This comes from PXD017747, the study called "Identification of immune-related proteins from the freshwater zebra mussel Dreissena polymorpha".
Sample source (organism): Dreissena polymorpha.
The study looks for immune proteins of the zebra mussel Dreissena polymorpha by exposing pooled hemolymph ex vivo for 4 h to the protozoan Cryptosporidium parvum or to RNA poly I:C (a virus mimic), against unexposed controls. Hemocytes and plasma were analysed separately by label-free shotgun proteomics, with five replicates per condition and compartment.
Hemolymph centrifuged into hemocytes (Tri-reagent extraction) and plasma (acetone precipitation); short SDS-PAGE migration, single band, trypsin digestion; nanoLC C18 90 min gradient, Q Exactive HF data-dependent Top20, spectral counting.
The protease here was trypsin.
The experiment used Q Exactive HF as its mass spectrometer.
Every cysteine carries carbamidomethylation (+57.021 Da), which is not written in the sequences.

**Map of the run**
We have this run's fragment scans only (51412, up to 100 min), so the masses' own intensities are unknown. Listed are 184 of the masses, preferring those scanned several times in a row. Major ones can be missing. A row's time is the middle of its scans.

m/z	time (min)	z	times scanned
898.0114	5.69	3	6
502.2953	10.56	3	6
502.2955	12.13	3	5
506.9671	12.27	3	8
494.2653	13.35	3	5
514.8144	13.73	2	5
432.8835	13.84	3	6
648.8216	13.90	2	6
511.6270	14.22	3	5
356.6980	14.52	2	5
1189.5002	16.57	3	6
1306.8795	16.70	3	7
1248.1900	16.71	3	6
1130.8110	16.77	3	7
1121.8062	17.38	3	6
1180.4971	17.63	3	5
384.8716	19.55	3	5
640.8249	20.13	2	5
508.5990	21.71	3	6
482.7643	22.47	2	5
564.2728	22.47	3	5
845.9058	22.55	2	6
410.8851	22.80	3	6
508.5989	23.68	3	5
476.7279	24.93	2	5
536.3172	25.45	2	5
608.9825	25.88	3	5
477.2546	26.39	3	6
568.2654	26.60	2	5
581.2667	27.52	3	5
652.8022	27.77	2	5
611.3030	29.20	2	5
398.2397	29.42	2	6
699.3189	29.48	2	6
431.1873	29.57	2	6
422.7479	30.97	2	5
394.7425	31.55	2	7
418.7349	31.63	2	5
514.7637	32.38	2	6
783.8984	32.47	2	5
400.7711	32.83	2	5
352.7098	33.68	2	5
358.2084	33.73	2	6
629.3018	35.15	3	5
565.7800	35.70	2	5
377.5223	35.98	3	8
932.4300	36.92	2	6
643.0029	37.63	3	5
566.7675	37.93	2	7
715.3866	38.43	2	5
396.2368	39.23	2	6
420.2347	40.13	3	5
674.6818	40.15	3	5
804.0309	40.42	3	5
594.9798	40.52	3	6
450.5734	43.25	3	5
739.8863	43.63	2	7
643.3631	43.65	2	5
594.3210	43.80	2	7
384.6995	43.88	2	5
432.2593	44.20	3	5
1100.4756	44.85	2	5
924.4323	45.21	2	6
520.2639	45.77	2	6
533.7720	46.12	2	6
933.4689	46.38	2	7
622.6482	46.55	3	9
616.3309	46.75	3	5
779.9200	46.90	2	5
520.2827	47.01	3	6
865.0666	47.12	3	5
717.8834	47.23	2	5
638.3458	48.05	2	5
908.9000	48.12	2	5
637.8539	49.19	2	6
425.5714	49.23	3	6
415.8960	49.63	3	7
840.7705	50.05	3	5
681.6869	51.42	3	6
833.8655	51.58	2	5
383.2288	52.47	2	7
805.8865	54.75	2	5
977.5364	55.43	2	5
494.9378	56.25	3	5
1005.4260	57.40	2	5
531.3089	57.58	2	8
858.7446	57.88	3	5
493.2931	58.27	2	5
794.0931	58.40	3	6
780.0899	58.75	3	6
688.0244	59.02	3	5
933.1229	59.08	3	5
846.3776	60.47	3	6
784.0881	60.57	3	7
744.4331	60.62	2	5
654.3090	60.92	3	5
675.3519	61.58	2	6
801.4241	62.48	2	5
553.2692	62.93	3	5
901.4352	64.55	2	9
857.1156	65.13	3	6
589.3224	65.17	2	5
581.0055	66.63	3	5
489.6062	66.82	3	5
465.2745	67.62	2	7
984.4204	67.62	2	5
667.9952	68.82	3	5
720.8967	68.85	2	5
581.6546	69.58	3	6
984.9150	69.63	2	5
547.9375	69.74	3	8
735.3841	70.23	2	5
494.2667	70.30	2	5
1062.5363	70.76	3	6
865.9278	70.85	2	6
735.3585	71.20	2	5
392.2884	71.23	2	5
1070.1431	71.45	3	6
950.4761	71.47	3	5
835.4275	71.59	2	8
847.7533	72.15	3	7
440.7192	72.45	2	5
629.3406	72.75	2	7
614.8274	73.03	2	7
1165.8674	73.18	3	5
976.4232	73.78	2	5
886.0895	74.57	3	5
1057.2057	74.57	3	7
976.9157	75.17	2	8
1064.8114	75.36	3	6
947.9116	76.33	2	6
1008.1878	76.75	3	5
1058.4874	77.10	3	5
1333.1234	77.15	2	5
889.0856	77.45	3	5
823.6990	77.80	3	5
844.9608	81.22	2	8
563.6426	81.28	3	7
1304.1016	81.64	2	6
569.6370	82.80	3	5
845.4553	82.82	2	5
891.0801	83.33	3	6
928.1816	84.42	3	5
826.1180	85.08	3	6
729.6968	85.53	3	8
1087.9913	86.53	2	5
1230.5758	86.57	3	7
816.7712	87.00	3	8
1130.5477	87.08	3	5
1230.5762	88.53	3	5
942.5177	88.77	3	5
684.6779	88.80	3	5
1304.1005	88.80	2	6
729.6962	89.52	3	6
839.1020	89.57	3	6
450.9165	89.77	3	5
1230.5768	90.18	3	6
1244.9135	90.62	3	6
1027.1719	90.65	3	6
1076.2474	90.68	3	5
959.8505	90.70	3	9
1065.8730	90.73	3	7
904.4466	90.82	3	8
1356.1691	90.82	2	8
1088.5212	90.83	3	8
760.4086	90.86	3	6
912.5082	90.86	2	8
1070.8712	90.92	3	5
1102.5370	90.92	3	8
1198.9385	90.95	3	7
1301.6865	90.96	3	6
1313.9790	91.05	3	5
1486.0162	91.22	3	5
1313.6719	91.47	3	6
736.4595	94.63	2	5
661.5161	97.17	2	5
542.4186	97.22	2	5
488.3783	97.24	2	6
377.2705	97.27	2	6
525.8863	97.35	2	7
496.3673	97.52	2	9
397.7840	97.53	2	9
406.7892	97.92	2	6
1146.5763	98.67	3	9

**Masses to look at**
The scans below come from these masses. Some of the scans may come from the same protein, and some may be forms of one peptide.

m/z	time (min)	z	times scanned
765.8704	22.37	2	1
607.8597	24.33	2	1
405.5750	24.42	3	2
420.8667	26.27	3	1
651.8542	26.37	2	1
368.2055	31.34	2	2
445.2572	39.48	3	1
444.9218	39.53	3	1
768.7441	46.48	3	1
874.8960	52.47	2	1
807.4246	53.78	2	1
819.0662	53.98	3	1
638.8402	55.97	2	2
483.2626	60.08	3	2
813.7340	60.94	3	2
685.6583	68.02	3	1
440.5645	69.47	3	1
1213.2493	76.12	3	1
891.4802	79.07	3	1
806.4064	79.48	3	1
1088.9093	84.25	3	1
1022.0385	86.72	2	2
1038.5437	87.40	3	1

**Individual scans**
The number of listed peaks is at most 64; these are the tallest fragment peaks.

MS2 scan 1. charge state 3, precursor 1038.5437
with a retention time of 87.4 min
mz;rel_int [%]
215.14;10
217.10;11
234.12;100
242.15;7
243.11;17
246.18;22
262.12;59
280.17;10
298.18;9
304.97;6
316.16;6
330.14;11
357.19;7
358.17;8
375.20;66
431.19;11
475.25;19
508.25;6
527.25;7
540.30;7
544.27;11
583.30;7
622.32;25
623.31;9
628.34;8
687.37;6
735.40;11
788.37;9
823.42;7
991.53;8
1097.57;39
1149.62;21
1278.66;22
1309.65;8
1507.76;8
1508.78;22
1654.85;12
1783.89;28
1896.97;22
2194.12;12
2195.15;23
Peak annotations:
int IT	215.14
a2	234.12
int QL	242.15
int NQ	243.11
y2	246.18
b2	262.12
int PTV-H2O	280.17
int PTV	298.18
int SNQ	330.14
b3-H2O	357.19
b3-NH3	358.17
b3	375.20
int TSNQ	431.19
y5	475.25
int PTVIE	540.30
y6	622.32
int PTVIEF	687.37
y7	735.40
b7-NH3	788.37
y20 2+	1097.57
y11	1149.62
y12	1278.66
y14	1507.76
y15	1654.85
y16	1783.89
y17	1896.97
y20	2194.12
First choice: NFITSNQLPTVIEFTQESAQKIFGGDVK as its M+2 isotope
Match probability: 90%
From: Protein disulfide-isomerase (DPMN_032325, A0A9D4M3R1)

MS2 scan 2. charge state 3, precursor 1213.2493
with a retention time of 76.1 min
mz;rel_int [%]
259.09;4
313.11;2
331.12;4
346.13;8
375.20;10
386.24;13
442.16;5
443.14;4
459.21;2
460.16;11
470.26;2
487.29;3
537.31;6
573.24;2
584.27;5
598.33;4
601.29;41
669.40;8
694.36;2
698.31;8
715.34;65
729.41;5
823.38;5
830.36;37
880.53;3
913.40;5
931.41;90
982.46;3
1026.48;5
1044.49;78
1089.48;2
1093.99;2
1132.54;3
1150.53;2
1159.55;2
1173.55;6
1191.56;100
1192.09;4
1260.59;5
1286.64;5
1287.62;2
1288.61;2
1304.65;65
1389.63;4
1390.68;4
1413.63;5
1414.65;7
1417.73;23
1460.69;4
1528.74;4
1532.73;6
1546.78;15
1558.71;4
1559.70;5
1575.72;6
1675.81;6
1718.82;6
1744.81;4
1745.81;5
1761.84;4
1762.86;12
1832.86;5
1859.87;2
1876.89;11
Peak annotations:
int EE	259.09
int NSE-H2O	313.11
int NSE	331.12
int SEE	346.13
y3	375.20
b3	386.24
int SEEI	459.21
int NSEE	460.16
b4-NH3	470.26
b4	487.29
y5-NH3	584.27
b5-H2O	598.33
y5	601.29
y6-NH3	698.31
y6	715.34
b6	729.41
y7	830.36
y8-H2O	913.40
y8	931.41
y9-H2O	1026.48
y9	1044.49
y10-H2O	1173.55
y10	1191.56
y11-H2O	1286.64
y11-NH3	1287.62
b22-H2O 2+	1288.61
y11	1304.65
y12	1417.73
y13	1546.78
b13-NH3	1558.71
b13	1575.72
y14	1675.81
b15-NH3	1744.81
y15-NH3	1745.81
b15	1761.84
y15	1762.86
y16-NH3	1859.87
y16	1876.89
First choice: TIK[+43.0058]TEIEKNCEADSVNSEEILFLTDNPEEAR
Match probability: 90%
From: Enolase-phosphatase E1 (DPMN_088339, A0A9D4QWB2)

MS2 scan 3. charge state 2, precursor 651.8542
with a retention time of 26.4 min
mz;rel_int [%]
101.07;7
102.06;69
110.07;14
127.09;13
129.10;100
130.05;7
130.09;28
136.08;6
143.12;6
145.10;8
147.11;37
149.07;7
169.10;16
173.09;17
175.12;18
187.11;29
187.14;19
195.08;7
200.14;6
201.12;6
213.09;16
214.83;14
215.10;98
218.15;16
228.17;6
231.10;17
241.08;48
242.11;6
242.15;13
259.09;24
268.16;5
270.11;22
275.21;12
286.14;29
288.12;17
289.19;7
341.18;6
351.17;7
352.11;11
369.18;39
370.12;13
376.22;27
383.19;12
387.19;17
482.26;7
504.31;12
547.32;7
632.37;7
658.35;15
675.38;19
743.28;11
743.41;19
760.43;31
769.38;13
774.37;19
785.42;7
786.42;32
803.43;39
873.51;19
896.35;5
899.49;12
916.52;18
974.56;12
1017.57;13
Peak annotations:
imm(Q)	101.07
y1-H2O	129.10
y1-NH3	130.09
int AT-CO	145.10
y1	147.11
int AT	173.09
a2	187.11
y2-H2O	200.14
y2-NH3	201.12
b2	215.10
y2	218.15
int IQ	242.15
int DAT-H2O	270.11
b3	286.14
int DAT	288.12
y3	289.19
b4-H2O	369.18
y4	376.22
b4	387.19
b5-H2O	482.26
y5	547.32
y6-NH3	658.35
y6	675.38
y7-H2O	785.42
y7-NH3	786.42
y7	803.43
y8-NH3	899.49
y8	916.52
y9	1017.57
First choice: VDATIQQK[+43.0058]SAAK
Match probability: 90%
From: Protein disulfide-isomerase (DPMN_032325, A0A9D4M3R1)

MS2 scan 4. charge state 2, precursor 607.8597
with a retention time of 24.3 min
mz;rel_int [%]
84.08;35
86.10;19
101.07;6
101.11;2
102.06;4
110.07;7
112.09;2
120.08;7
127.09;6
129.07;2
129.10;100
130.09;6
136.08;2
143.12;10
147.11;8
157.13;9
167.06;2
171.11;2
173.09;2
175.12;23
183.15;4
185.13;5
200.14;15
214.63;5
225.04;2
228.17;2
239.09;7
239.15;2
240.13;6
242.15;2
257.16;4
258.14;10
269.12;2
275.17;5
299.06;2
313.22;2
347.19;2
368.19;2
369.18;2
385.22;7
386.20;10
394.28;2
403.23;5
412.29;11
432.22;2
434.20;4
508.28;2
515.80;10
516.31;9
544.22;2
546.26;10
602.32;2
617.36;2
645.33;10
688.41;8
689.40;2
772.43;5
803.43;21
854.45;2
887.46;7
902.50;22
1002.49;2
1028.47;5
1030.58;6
Peak annotations:
imm(K-NH3)	84.08
imm(L/I)	86.10
imm(Q)	101.07
imm(K)	101.11
y1-H2O	129.10
y1-NH3	130.09
y1	147.11
a2	157.13
b2	185.13
y2-H2O	257.16
y2-NH3	258.14
y2	275.17
b3	313.22
y3-H2O	385.22
y3-NH3	386.20
b4-H2O	394.28
y3	403.23
b4	412.29
y9 2+	515.80
y4	516.31
y5	617.36
y6	688.41
y7	803.43
y8	902.50
y9	1030.58
First choice: LAKVDATIQQK
Match probability: 99%
From: Protein disulfide-isomerase (DPMN_032325, A0A9D4M3R1)

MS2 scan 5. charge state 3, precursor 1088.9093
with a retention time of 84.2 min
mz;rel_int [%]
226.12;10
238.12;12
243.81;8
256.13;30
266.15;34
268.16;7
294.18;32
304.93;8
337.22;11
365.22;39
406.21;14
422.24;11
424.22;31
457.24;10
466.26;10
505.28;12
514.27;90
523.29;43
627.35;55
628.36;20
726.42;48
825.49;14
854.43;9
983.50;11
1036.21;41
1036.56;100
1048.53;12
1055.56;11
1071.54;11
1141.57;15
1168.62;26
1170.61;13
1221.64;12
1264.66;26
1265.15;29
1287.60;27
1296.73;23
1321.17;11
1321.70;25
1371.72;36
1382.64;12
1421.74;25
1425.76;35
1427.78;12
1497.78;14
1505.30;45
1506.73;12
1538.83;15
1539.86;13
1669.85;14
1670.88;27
Peak annotations:
b3-H2O	238.12
b3	256.13
int PPA	266.15
int PAV	268.16
y2	294.18
int PPAV	365.22
b5-H2O	406.21
b5	424.22
y3	457.24
int PPAVT	466.26
b6-H2O	505.28
y4	514.27
b6	523.29
y5	627.35
y6	726.42
y7	825.49
y28 3+	1036.21
y9-NH3	1036.56
y10	1168.62
y20 2+	1170.61
y22 2+	1264.66
y11	1296.73
y23 2+	1321.17
y24 2+	1371.72
y12	1425.76
y27 2+	1505.30
y13	1538.83
First choice: TGPPAVTLSTVEEANKMIEKDEVVVIGYFK
Match probability: 99%
From: Protein disulfide-isomerase (DPMN_032325, A0A9D4M3R1)

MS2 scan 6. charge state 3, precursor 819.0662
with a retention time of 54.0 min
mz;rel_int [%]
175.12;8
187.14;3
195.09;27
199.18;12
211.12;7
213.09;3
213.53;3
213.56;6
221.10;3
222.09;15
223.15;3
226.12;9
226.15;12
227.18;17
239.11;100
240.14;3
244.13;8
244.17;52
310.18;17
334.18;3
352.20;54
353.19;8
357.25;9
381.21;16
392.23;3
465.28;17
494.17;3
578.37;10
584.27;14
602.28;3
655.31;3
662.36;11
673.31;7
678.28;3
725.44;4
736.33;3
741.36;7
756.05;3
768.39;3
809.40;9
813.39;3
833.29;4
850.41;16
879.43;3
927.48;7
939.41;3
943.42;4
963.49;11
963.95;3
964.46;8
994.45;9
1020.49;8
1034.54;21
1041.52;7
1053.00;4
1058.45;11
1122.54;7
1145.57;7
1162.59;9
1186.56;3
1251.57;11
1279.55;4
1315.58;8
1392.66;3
Peak annotations:
int IL-CO	199.18
a2	211.12
b2-H2O	221.10
int IL	227.18
b2	239.11
int KD	244.13
y2	310.18
b3-H2O	334.18
b3	352.20
y3	381.21
b4	465.28
b5	578.37
b6	725.44
y6	741.36
p-NH3 3+	813.39
y8-CH4SO	879.43
b8	927.48
y16 2+	939.41
y8	943.42
y9-CH4SO	994.45
b9	1041.52
y9	1058.45
y10-CH4SO	1122.54
y10	1186.56
y11	1315.58
First choice: THILLFSDNVEKDSDNM[+15.9949]VAYK
Match probability: 99%
From: Protein disulfide-isomerase (DPMN_032325, A0A9D4M3R1)
Probably co-isolated: ETDKQALGCFELPK, 2+, precursor 818.41. Ions: y2 244.17, y3 357.25, b5 602.28, b6 673.31, y7 850.41, y8 963.49, y9 1034.54, y10 1162.59

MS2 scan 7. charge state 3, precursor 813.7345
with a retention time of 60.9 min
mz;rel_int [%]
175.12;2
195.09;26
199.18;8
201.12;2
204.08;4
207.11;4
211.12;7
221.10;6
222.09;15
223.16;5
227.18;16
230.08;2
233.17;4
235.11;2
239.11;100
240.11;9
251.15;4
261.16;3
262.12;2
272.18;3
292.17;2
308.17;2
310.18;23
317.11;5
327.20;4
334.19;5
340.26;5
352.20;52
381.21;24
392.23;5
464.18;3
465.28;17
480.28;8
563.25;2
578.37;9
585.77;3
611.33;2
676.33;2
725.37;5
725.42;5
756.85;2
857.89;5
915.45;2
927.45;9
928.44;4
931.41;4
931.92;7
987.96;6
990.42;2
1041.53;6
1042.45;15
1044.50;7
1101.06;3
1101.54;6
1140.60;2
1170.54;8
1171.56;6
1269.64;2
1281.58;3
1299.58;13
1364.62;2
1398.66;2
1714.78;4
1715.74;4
Against scan 6, this peptide measures about 16.00 Da lighter. Recurring here: that scan's b2, b3, b4, b5, b9, y2 and y3. Moved by the same mass, divided by the ion's charge: that scan's y6 to 725.37, y9 to 1042.45, y10 to 1170.54, y11 to 1299.58, y16 2+ to 931.41.
Peak annotations:
int IL-CO	199.18
int FS-CO	207.11
a2	211.12
b2-H2O	221.10
int HI-CO	223.16
int IL	227.18
int DN	230.08
int LF-CO	233.17
int FS	235.11
b2	239.11
int HI	251.15
int LF	261.16
y2-H2O	292.17
y2	310.18
int SDN	317.11
b3-H2O	334.19
int ILL	340.26
b3	352.20
y3	381.21
int FSDN	464.18
b4	465.28
y4	480.28
b5	578.37
y10 2+	585.77
y5	611.33
y6	725.37
y13 2+	756.85
y15 2+	857.89
y16 2+	931.41
y17 2+	987.96
b9	1041.53
y9	1042.45
y18 2+	1044.50
y19 2+	1101.06
b10	1140.60
y10	1170.54
b11	1269.64
y11-H2O	1281.58
y11	1299.58
y12	1398.66
y15	1714.78
First choice: THILLFSDNVEKDSDNMVAYK
Match probability: 99%
From: Protein disulfide-isomerase (DPMN_032325, A0A9D4M3R1)

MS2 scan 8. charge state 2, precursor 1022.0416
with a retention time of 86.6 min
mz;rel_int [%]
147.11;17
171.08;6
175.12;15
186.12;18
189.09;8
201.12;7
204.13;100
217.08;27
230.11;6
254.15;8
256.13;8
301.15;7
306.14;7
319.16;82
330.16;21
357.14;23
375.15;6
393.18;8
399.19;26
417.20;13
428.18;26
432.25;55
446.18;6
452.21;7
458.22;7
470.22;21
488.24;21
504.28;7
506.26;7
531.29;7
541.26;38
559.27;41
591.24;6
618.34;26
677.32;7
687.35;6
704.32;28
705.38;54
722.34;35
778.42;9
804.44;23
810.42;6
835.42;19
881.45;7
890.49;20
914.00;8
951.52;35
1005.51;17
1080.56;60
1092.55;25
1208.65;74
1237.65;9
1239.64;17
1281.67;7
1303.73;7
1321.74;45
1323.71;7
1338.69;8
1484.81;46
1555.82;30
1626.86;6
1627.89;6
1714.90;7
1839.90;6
Peak annotations:
y1	147.11
y2-H2O	186.12
a2	189.09
int LS	201.12
y2	204.13
b2	217.08
int SAA	230.11
y3-H2O	301.15
int AAY	306.14
y3	319.16
b3	330.16
int SAAY	393.18
b4-H2O	399.19
b4	417.20
y4	432.25
b5-H2O	470.22
b5	488.24
int KEFV	504.28
b6-H2O	541.26
b6	559.27
y6	618.34
b7-H2O	704.32
y7	705.38
b7	722.34
y14 2+	778.42
y8	804.44
b8	835.42
y17 2+	914.00
y9	951.52
y10	1080.56
b10	1092.55
y11	1208.65
b11	1239.64
y12-H2O	1303.73
y12	1321.74
b12	1338.69
y13	1484.81
y14	1555.82
y15	1626.86
First choice: TDLSAAYIKEFVSSVLDGK
Match probability: 90%
From: Protein disulfide-isomerase (DPMN_032325, A0A9D4M3R1)

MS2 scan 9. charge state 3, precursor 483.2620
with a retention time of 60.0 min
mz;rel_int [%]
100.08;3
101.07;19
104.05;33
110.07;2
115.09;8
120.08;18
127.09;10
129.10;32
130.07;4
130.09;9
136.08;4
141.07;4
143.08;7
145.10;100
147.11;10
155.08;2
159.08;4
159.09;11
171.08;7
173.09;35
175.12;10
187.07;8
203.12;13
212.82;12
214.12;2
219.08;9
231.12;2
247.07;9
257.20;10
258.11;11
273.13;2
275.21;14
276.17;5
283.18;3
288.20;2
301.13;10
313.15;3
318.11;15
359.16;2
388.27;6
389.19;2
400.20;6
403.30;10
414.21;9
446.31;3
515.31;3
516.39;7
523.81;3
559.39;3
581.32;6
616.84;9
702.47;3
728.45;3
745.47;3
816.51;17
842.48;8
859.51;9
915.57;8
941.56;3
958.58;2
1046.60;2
Peak annotations: no ion series assigned
First choice: no reliable match

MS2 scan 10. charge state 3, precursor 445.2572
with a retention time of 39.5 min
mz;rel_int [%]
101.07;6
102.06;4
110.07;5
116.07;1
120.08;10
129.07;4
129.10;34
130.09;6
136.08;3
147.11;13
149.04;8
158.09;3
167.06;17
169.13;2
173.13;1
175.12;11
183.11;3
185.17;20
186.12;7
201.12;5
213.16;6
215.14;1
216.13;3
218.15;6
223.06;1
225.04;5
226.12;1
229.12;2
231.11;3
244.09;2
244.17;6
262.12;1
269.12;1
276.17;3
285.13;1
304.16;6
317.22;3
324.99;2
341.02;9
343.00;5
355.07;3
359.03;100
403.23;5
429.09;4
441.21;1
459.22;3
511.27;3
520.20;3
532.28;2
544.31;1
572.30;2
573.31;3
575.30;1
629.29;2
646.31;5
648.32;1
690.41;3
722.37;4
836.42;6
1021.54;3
Peak annotations:
imm(E)	102.06
imm(F)	120.08
y1-H2O	129.10
y1-NH3	130.09
y1	147.11
a2	185.17
y2-NH3	201.12
b2	213.16
y2	218.15
y3	317.22
y9 2+	511.27
int NFEE	520.20
y5	575.30
y6	722.37
y7	836.42
y9	1021.54
First choice: VLVGKNFEEVAK as its M+1 isotope
Match probability: 99%
From: Protein disulfide-isomerase (DPMN_032325, A0A9D4M3R1)

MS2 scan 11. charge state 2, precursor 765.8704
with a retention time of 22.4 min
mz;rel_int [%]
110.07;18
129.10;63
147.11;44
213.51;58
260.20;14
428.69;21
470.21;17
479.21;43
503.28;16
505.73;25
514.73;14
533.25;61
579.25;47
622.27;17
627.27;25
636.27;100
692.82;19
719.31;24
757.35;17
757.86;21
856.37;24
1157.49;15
Peak annotations:
imm(H)	110.07
y1-H2O	129.10
y1	147.11
y2	260.20
b7 2+	428.69
b8-H2O 2+	470.21
b8 2+	479.21
y4	503.28
b9-H2O 2+	505.73
b9 2+	514.73
b4	533.25
b10 2+	579.25
b11-H2O 2+	627.27
b11 2+	636.27
b12 2+	692.82
b6	719.31
p-NH3 2+	757.35
b7	856.37
b10	1157.49
First choice: NRFDGEHTAENLK
Match probability: 99%
From: Protein disulfide-isomerase (DPMN_032325, A0A9D4M3R1)

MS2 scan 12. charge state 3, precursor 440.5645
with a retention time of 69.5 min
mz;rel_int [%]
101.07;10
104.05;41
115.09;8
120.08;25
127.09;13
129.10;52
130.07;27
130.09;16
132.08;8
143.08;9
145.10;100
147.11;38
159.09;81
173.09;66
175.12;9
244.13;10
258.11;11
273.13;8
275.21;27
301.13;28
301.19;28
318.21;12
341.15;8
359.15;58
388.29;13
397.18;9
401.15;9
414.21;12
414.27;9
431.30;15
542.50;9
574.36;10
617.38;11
Peak annotations:
imm(M)	104.05
int AA-CO	115.09
y1-H2O	129.10
y1-NH3	130.09
int AA	143.08
a2	145.10
y1	147.11
imm(W)	159.09
b2	173.09
b3	244.13
int AAD	258.11
int NW-CO	273.13
int NW	301.13
y2-NH3	301.19
y2	318.21
b4-H2O	341.15
b4	359.15
y3-NH3	414.27
y3	431.30
y4	617.38
First choice: TAADMVNWLK[+43.0058]K
Match probability: 90%
From: Protein disulfide-isomerase (DPMN_032325, A0A9D4M3R1)

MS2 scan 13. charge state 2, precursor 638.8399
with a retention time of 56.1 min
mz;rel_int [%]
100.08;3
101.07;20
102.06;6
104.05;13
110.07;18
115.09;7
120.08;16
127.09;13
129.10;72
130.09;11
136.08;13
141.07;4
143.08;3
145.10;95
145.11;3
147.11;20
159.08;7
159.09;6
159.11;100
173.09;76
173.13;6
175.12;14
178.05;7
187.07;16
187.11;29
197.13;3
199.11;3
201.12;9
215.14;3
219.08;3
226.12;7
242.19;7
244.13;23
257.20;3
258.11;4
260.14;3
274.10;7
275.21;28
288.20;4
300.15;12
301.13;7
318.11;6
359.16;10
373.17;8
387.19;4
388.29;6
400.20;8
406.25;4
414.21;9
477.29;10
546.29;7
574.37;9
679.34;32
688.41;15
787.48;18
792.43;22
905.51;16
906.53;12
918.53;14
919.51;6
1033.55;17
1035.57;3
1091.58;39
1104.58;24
Compared with scan 12, this peptide measures about 43.01 Da lighter. Recurring here: that scan's b2, b3, b4 and y1. Moved by the same mass: that scan's y2 to 275.21, y3 to 388.29, y4 to 574.37.
Peak annotations:
imm(M)	104.05
y1-H2O	129.10
y1-NH3	130.09
a2	145.10
y1	147.11
imm(W)	159.09
b2	173.09
b3-H2O	226.12
b3	244.13
y2-H2O	257.20
int AAD	258.11
y2	275.21
int ADM	318.11
b4	359.16
y3	388.29
int VNW	400.20
y4	574.37
y5	688.41
y6	787.48
y7	918.53
y8	1033.55
y9	1104.58
First choice: TAADMVNWLKK
Match probability: 99%
From: Protein disulfide-isomerase (DPMN_032325, A0A9D4M3R1)

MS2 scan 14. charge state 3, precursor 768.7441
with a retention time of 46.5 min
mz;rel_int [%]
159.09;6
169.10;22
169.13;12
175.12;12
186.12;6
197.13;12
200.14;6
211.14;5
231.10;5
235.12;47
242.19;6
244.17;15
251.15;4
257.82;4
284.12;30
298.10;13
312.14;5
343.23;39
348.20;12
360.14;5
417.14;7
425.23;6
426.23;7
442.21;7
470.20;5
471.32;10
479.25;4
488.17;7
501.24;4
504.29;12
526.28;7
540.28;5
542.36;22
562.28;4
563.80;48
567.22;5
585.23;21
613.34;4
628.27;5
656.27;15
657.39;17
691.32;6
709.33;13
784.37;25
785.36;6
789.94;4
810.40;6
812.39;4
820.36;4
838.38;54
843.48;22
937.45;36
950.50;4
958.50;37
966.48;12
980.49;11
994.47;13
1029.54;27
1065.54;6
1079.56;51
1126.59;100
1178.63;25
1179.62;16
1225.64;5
Peak annotations:
imm(W)	159.09
int PA	169.10
int VP-CO	169.13
int VP	197.13
int AK	200.14
int TE	231.10
int PH	235.12
b2	242.19
int HL	251.15
int PAD	284.12
y3	343.23
int PHL	348.20
int TEE	360.14
int DWD	417.14
y4	471.32
int PHLM	479.25
int ADWD	488.17
b9 2+	540.28
y5	542.36
y10 2+	563.80
int PADWD	585.23
y11 2+	613.34
y6	657.39
int PHLMTE	709.33
y7	843.48
b8	950.50
y8	958.50
y9	1029.54
b9	1079.56
y10	1126.59
b10	1178.63
y11	1225.64
First choice: IKPHLMTEEVPADWDAKPVK
Match probability: 99%
From: Protein disulfide-isomerase (DPMN_032325, A0A9D4M3R1)

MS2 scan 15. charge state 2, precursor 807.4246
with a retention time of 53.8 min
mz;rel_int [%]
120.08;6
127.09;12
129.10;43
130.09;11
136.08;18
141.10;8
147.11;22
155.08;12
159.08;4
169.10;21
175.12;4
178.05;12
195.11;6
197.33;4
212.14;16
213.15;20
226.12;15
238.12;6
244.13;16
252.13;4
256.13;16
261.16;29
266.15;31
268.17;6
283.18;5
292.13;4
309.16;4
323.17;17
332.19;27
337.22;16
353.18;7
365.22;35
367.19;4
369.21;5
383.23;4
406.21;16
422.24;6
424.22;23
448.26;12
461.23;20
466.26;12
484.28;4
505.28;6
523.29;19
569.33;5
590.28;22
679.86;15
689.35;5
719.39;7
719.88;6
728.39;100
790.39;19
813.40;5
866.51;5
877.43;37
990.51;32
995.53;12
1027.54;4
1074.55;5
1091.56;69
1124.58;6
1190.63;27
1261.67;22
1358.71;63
Against scan 5, this peptide measures about 1650.87 Da lighter. The peaks in common include scan 5's b3, b5 and b6. Shifted by that mass, divided by the ion's charge: scan 5's y27 2+ to 679.86 (y13 2+ here).
Peak annotations:
int GP-CO	127.09
y1-H2O	129.10
y1-NH3	130.09
int PA-CO	141.10
y1	147.11
int GP	155.08
b2	159.08
int PA	169.10
int PP	195.11
b3-H2O	238.12
y2-NH3	244.13
int GPP	252.13
b3	256.13
y2	261.16
int PPA	266.15
int PAV	268.17
int GPPA	323.17
y3	332.19
b4	353.18
int PPAV	365.22
int PAVT	369.21
b5-H2O	406.21
b5	424.22
y4	461.23
int PPAVT	466.26
b6-H2O	505.28
b6	523.29
int PAVTLS	569.33
y5	590.28
y13 2+	679.86
y6	689.35
y14-H2O 2+	719.39
y14-NH3 2+	719.88
y14 2+	728.39
y7	790.39
y8	877.43
y9	990.51
y10-NH3	1074.55
y10	1091.56
y11	1190.63
y12	1261.67
y13	1358.71
First choice: TGPPAVTLSTVEEANK
Match probability: 99%
From: Protein disulfide-isomerase (DPMN_032325, A0A9D4M3R1)

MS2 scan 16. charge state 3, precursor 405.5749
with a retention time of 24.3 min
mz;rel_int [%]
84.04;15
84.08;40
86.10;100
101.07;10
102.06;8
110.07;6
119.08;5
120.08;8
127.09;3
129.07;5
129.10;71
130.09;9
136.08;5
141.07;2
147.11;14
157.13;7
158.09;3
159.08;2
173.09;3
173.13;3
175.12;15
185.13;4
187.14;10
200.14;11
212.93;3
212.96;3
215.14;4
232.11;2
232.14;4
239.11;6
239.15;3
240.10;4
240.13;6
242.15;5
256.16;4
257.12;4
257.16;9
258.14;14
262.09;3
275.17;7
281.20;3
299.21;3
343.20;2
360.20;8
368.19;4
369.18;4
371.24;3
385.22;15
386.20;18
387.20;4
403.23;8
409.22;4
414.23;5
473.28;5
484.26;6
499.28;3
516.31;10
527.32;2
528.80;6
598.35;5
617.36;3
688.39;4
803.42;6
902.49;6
Same neutral mass as scan 4, in a different charge state and at about the same time. Shared peaks include that scan's y1, y2, y3, y4, y5, y6, y7 and y8.
Peak annotations:
imm(Q-NH3)	84.04
imm(K-NH3)	84.08
imm(L/I)	86.10
imm(Q)	101.07
y1-H2O	129.10
y1-NH3	130.09
y1	147.11
a2	157.13
b2	185.13
y2-H2O	257.16
y2-NH3	258.14
y2	275.17
int AKV	299.21
y3-H2O	385.22
y3-NH3	386.20
y3	403.23
int AKVD	414.23
y4-NH3	499.28
y4	516.31
b5	527.32
b6	598.35
y5	617.36
y6	688.39
y7	803.42
y8	902.49
First choice: LAKVDATIQQK
Match probability: 99%
From: Protein disulfide-isomerase (DPMN_032325, A0A9D4M3R1)

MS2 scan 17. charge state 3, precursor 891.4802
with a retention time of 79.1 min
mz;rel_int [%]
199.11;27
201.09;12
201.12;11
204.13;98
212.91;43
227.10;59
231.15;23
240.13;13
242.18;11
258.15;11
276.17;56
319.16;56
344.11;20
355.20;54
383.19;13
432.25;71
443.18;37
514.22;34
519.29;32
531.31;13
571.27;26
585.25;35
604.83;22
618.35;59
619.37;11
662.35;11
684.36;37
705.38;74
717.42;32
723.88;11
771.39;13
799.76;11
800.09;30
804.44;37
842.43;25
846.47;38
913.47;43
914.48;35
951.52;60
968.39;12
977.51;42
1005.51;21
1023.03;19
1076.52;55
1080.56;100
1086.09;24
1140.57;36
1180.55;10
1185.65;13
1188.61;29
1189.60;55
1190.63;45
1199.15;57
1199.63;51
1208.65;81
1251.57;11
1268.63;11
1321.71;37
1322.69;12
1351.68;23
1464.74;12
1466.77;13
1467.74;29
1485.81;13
Compared with scan 8, this peptide measures about 629.35 Da heavier. The peaks in common include that scan's y4, y6, y7, y8, y9, y10, y11 and y12. Moved by the same mass: that scan's b6 to 1188.61 (b11 here), b7 to 1351.68 (b12 here).
Peak annotations:
int PE-CO	199.11
int LS	201.12
y2	204.13
int PE	227.10
int EK-H2O	240.13
int IK	242.18
int EK	258.15
b2	276.17
y3	319.16
int KPE	355.20
y4	432.25
y5	531.31
int PEKTD	571.27
y11 2+	604.83
y6	618.35
int PEKTDL	684.36
y7	705.38
b13-H2O 2+	723.88
y22 3+	799.76
y22 3+ isotope	800.09
y8	804.44
y9	951.52
y10	1080.56
y20 2+	1086.09
b11	1188.61
y11-H2O	1190.63
y22 2+	1199.15
y11	1208.65
y12	1321.71
b12	1351.68
y13-H2O	1466.77
First choice: FKPEKTDLSAAYIKEFVSSVLDGK
Match probability: 99%
From: Protein disulfide-isomerase (DPMN_032325, A0A9D4M3R1)

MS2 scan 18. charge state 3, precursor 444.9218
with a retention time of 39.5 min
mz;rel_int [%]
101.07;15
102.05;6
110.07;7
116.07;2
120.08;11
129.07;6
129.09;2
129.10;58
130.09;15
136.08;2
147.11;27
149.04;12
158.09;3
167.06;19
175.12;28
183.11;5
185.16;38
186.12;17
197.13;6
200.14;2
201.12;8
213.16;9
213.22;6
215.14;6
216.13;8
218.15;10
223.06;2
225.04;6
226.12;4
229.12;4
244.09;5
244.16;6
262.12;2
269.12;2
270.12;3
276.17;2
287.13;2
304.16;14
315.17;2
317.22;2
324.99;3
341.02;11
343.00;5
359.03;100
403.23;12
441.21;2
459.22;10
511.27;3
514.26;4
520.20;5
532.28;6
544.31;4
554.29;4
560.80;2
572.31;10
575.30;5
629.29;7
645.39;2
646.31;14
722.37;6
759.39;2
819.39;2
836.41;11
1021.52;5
Peak annotations:
imm(E)	102.05
imm(F)	120.08
y1-H2O	129.10
y1-NH3	130.09
y1	147.11
a2	185.16
y2-H2O	200.14
y2-NH3	201.12
b2	213.16
y2	218.15
y3	317.22
y9 2+	511.27
int NFEE	520.20
y10 2+	560.80
y5	575.30
y6	722.37
y7-NH3	819.39
y7	836.41
y9	1021.52
First choice: VLVGKNFEEVAK
Match probability: 99%
From: Protein disulfide-isomerase (DPMN_032325, A0A9D4M3R1)

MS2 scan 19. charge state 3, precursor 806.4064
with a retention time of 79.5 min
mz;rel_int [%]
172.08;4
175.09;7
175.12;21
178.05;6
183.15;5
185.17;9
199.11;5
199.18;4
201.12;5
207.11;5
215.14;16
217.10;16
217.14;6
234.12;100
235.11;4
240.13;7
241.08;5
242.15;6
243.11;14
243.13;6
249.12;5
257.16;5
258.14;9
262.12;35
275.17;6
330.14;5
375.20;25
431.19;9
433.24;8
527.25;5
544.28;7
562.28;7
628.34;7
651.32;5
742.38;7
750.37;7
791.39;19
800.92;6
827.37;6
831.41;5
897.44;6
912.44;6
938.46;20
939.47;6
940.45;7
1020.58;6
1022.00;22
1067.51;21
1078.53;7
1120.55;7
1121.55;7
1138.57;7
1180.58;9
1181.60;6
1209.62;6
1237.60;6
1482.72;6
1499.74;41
Peak annotations: no ion series assigned
First choice: unassigned

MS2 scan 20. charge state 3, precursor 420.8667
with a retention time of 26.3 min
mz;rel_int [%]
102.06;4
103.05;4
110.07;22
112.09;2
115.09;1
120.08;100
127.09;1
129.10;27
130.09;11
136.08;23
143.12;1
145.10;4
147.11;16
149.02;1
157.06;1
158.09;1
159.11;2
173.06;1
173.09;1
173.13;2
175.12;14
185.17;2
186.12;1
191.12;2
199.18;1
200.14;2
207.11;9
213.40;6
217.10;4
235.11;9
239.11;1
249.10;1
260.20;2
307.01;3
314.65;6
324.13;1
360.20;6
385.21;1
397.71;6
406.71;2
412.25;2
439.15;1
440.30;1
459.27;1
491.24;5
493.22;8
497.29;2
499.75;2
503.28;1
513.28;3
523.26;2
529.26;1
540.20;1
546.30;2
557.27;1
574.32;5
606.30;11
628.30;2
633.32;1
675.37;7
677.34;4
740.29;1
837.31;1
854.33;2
Against scan 11, the neutral mass is about 270.15 Da lighter. The peaks in common include scan 11's y1, y2 and y4.
Peak annotations:
imm(E)	102.06
imm(H)	110.07
imm(F)	120.08
y1-H2O	129.10
y1-NH3	130.09
int TA-CO	145.10
y1	147.11
int DG	173.06
int TA	173.09
a2	235.11
int HT	239.11
y2	260.20
y7-H2O 2+	397.71
y7 2+	406.71
y9-NH3 2+	491.24
y9 2+	499.75
y4	503.28
y10 2+	557.27
y5	574.32
y6	675.37
b7-H2O	740.29
First choice: FDGEHTAENLK
Match probability: 99%
From: Protein disulfide-isomerase (DPMN_032325, A0A9D4M3R1)

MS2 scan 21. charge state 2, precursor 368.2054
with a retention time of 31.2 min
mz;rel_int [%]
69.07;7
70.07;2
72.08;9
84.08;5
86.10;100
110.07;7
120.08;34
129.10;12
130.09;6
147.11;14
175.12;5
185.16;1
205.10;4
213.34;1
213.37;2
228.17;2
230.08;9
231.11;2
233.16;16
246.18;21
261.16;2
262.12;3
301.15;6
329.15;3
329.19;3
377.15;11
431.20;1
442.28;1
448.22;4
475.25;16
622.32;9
Peak annotations:
imm(V)	72.08
imm(K-NH3)	84.08
imm(L/I)	86.10
imm(F)	120.08
y1-H2O	129.10
y1-NH3	130.09
y1	147.11
int FG	205.10
y2-H2O	228.17
int GGD	230.08
a2	233.16
y2	246.18
b2	261.16
int FGG	262.12
int GGDV	329.15
int FGGD	377.15
y5	475.25
y6	622.32
First choice: IFGGDVK
Match probability: 90%
From: Protein disulfide-isomerase (DPMN_032325, A0A9D4M3R1)

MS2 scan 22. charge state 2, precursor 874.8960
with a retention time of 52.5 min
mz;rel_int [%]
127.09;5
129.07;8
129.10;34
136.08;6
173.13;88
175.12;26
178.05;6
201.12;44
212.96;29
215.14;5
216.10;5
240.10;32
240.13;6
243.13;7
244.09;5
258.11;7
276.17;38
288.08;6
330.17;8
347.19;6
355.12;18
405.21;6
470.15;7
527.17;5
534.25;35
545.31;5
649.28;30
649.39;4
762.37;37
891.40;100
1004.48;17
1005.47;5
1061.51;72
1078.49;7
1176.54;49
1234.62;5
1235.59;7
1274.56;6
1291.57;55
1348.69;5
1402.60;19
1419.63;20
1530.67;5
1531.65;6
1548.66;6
Peak annotations:
a2	173.13
y1	175.12
b2	201.12
int LE-CO	215.14
int QD-CO	216.10
int EQ-H2O	240.10
int LE	243.13
int QD	244.09
int EQ	258.11
y2	276.17
int DDG	288.08
b3	330.17
y3	405.21
y4	534.25
y5	649.28
y6	762.37
y7	891.40
y8	1004.48
y9	1061.51
y10	1176.54
y11	1291.57
y12-NH3	1402.60
y12	1419.63
y13-H2O	1530.67
y13-NH3	1531.65
y13	1548.66
First choice: SLEQDDGIELDEETR
Match probability: 99%
From: Enolase-phosphatase E1 (DPMN_088339, A0A9D4QWB2)

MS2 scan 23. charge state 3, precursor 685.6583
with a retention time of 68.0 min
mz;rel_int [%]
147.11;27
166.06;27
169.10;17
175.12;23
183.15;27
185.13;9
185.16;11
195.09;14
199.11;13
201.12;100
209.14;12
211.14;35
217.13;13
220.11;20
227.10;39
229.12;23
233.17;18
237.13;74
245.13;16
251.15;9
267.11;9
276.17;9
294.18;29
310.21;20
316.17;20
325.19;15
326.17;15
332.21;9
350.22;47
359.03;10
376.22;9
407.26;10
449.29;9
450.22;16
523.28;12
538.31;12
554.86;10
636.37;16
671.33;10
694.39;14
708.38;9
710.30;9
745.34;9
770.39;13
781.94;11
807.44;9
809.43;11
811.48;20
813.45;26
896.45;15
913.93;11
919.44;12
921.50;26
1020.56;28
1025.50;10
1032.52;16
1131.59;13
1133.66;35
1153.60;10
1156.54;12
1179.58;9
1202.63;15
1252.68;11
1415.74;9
Peak annotations:
y1	147.11
a2	201.12
b2	229.12
y2-H2O	276.17
y2	294.18
y3	407.26
b7 2+	450.22
y4	538.31
y6	694.39
b6	770.39
y7	809.43
y8	896.45
y15 2+	913.93
y9	1025.50
y10	1156.54
First choice: DLFKEHEMESDGVMLFK
Match probability: 99%
From: Protein disulfide-isomerase (DPMN_032325, A0A9D4M3R1)

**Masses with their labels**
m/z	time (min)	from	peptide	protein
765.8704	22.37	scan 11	NRFDGEHTAENLK	Protein disulfide-isomerase (A0A9D4M3R1)
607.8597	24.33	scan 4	LAKVDATIQQK	Protein disulfide-isomerase (A0A9D4M3R1)
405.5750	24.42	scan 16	LAKVDATIQQK	Protein disulfide-isomerase (A0A9D4M3R1)
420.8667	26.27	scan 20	FDGEHTAENLK	Protein disulfide-isomerase (A0A9D4M3R1)
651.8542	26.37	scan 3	VDATIQQK[+43.0058]SAAK	Protein disulfide-isomerase (A0A9D4M3R1)
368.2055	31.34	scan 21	IFGGDVK	Protein disulfide-isomerase (A0A9D4M3R1)
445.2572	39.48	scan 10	VLVGKNFEEVAK as its M+1 isotope	Protein disulfide-isomerase (A0A9D4M3R1)
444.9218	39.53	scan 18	VLVGKNFEEVAK	Protein disulfide-isomerase (A0A9D4M3R1)
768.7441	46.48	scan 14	IKPHLMTEEVPADWDAKPVK	Protein disulfide-isomerase (A0A9D4M3R1)
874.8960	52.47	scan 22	SLEQDDGIELDEETR	Enolase-phosphatase E1 (A0A9D4QWB2)
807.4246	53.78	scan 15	TGPPAVTLSTVEEANK	Protein disulfide-isomerase (A0A9D4M3R1)
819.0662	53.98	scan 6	THILLFSDNVEKDSDNM[+15.9949]VAYK	Protein disulfide-isomerase (A0A9D4M3R1)
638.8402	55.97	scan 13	TAADMVNWLKK	Protein disulfide-isomerase (A0A9D4M3R1)
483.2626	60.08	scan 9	no label	-
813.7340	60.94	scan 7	THILLFSDNVEKDSDNMVAYK	Protein disulfide-isomerase (A0A9D4M3R1)
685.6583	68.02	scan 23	DLFKEHEMESDGVMLFK	Protein disulfide-isomerase (A0A9D4M3R1)
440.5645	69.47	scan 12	TAADMVNWLK[+43.0058]K	Protein disulfide-isomerase (A0A9D4M3R1)
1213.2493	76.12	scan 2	TIK[+43.0058]TEIEKNCEADSVNSEEILFLTDNPEEAR	Enolase-phosphatase E1 (A0A9D4QWB2)
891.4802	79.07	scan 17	FKPEKTDLSAAYIKEFVSSVLDGK	Protein disulfide-isomerase (A0A9D4M3R1)
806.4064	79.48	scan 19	no label	-
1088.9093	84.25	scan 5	TGPPAVTLSTVEEANKMIEKDEVVVIGYFK	Protein disulfide-isomerase (A0A9D4M3R1)
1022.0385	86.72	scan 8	TDLSAAYIKEFVSSVLDGK	Protein disulfide-isomerase (A0A9D4M3R1)
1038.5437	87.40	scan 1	NFITSNQLPTVIEFTQESAQKIFGGDVK as its M+2 isotope	Protein disulfide-isomerase (A0A9D4M3R1)

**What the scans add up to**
- Scans 1, 3, 4, 5, 6, 7, 8, 10, 11, 12, 13, 14, 15, 16, 17, 18, 20, 21 and 23: 15 peptides of Protein disulfide-isomerase (DPMN_032325, A0A9D4M3R1). These scans cover residues 79-93, 118-128, 130-159, 188-204, 211-272 and 323-378 of its 505 residues.
- Scans 2 and 22: 2 peptides of Enolase-phosphatase E1 (DPMN_088339, A0A9D4QWB2). These scans cover residues 203-233 and 248-262 of its 338 residues.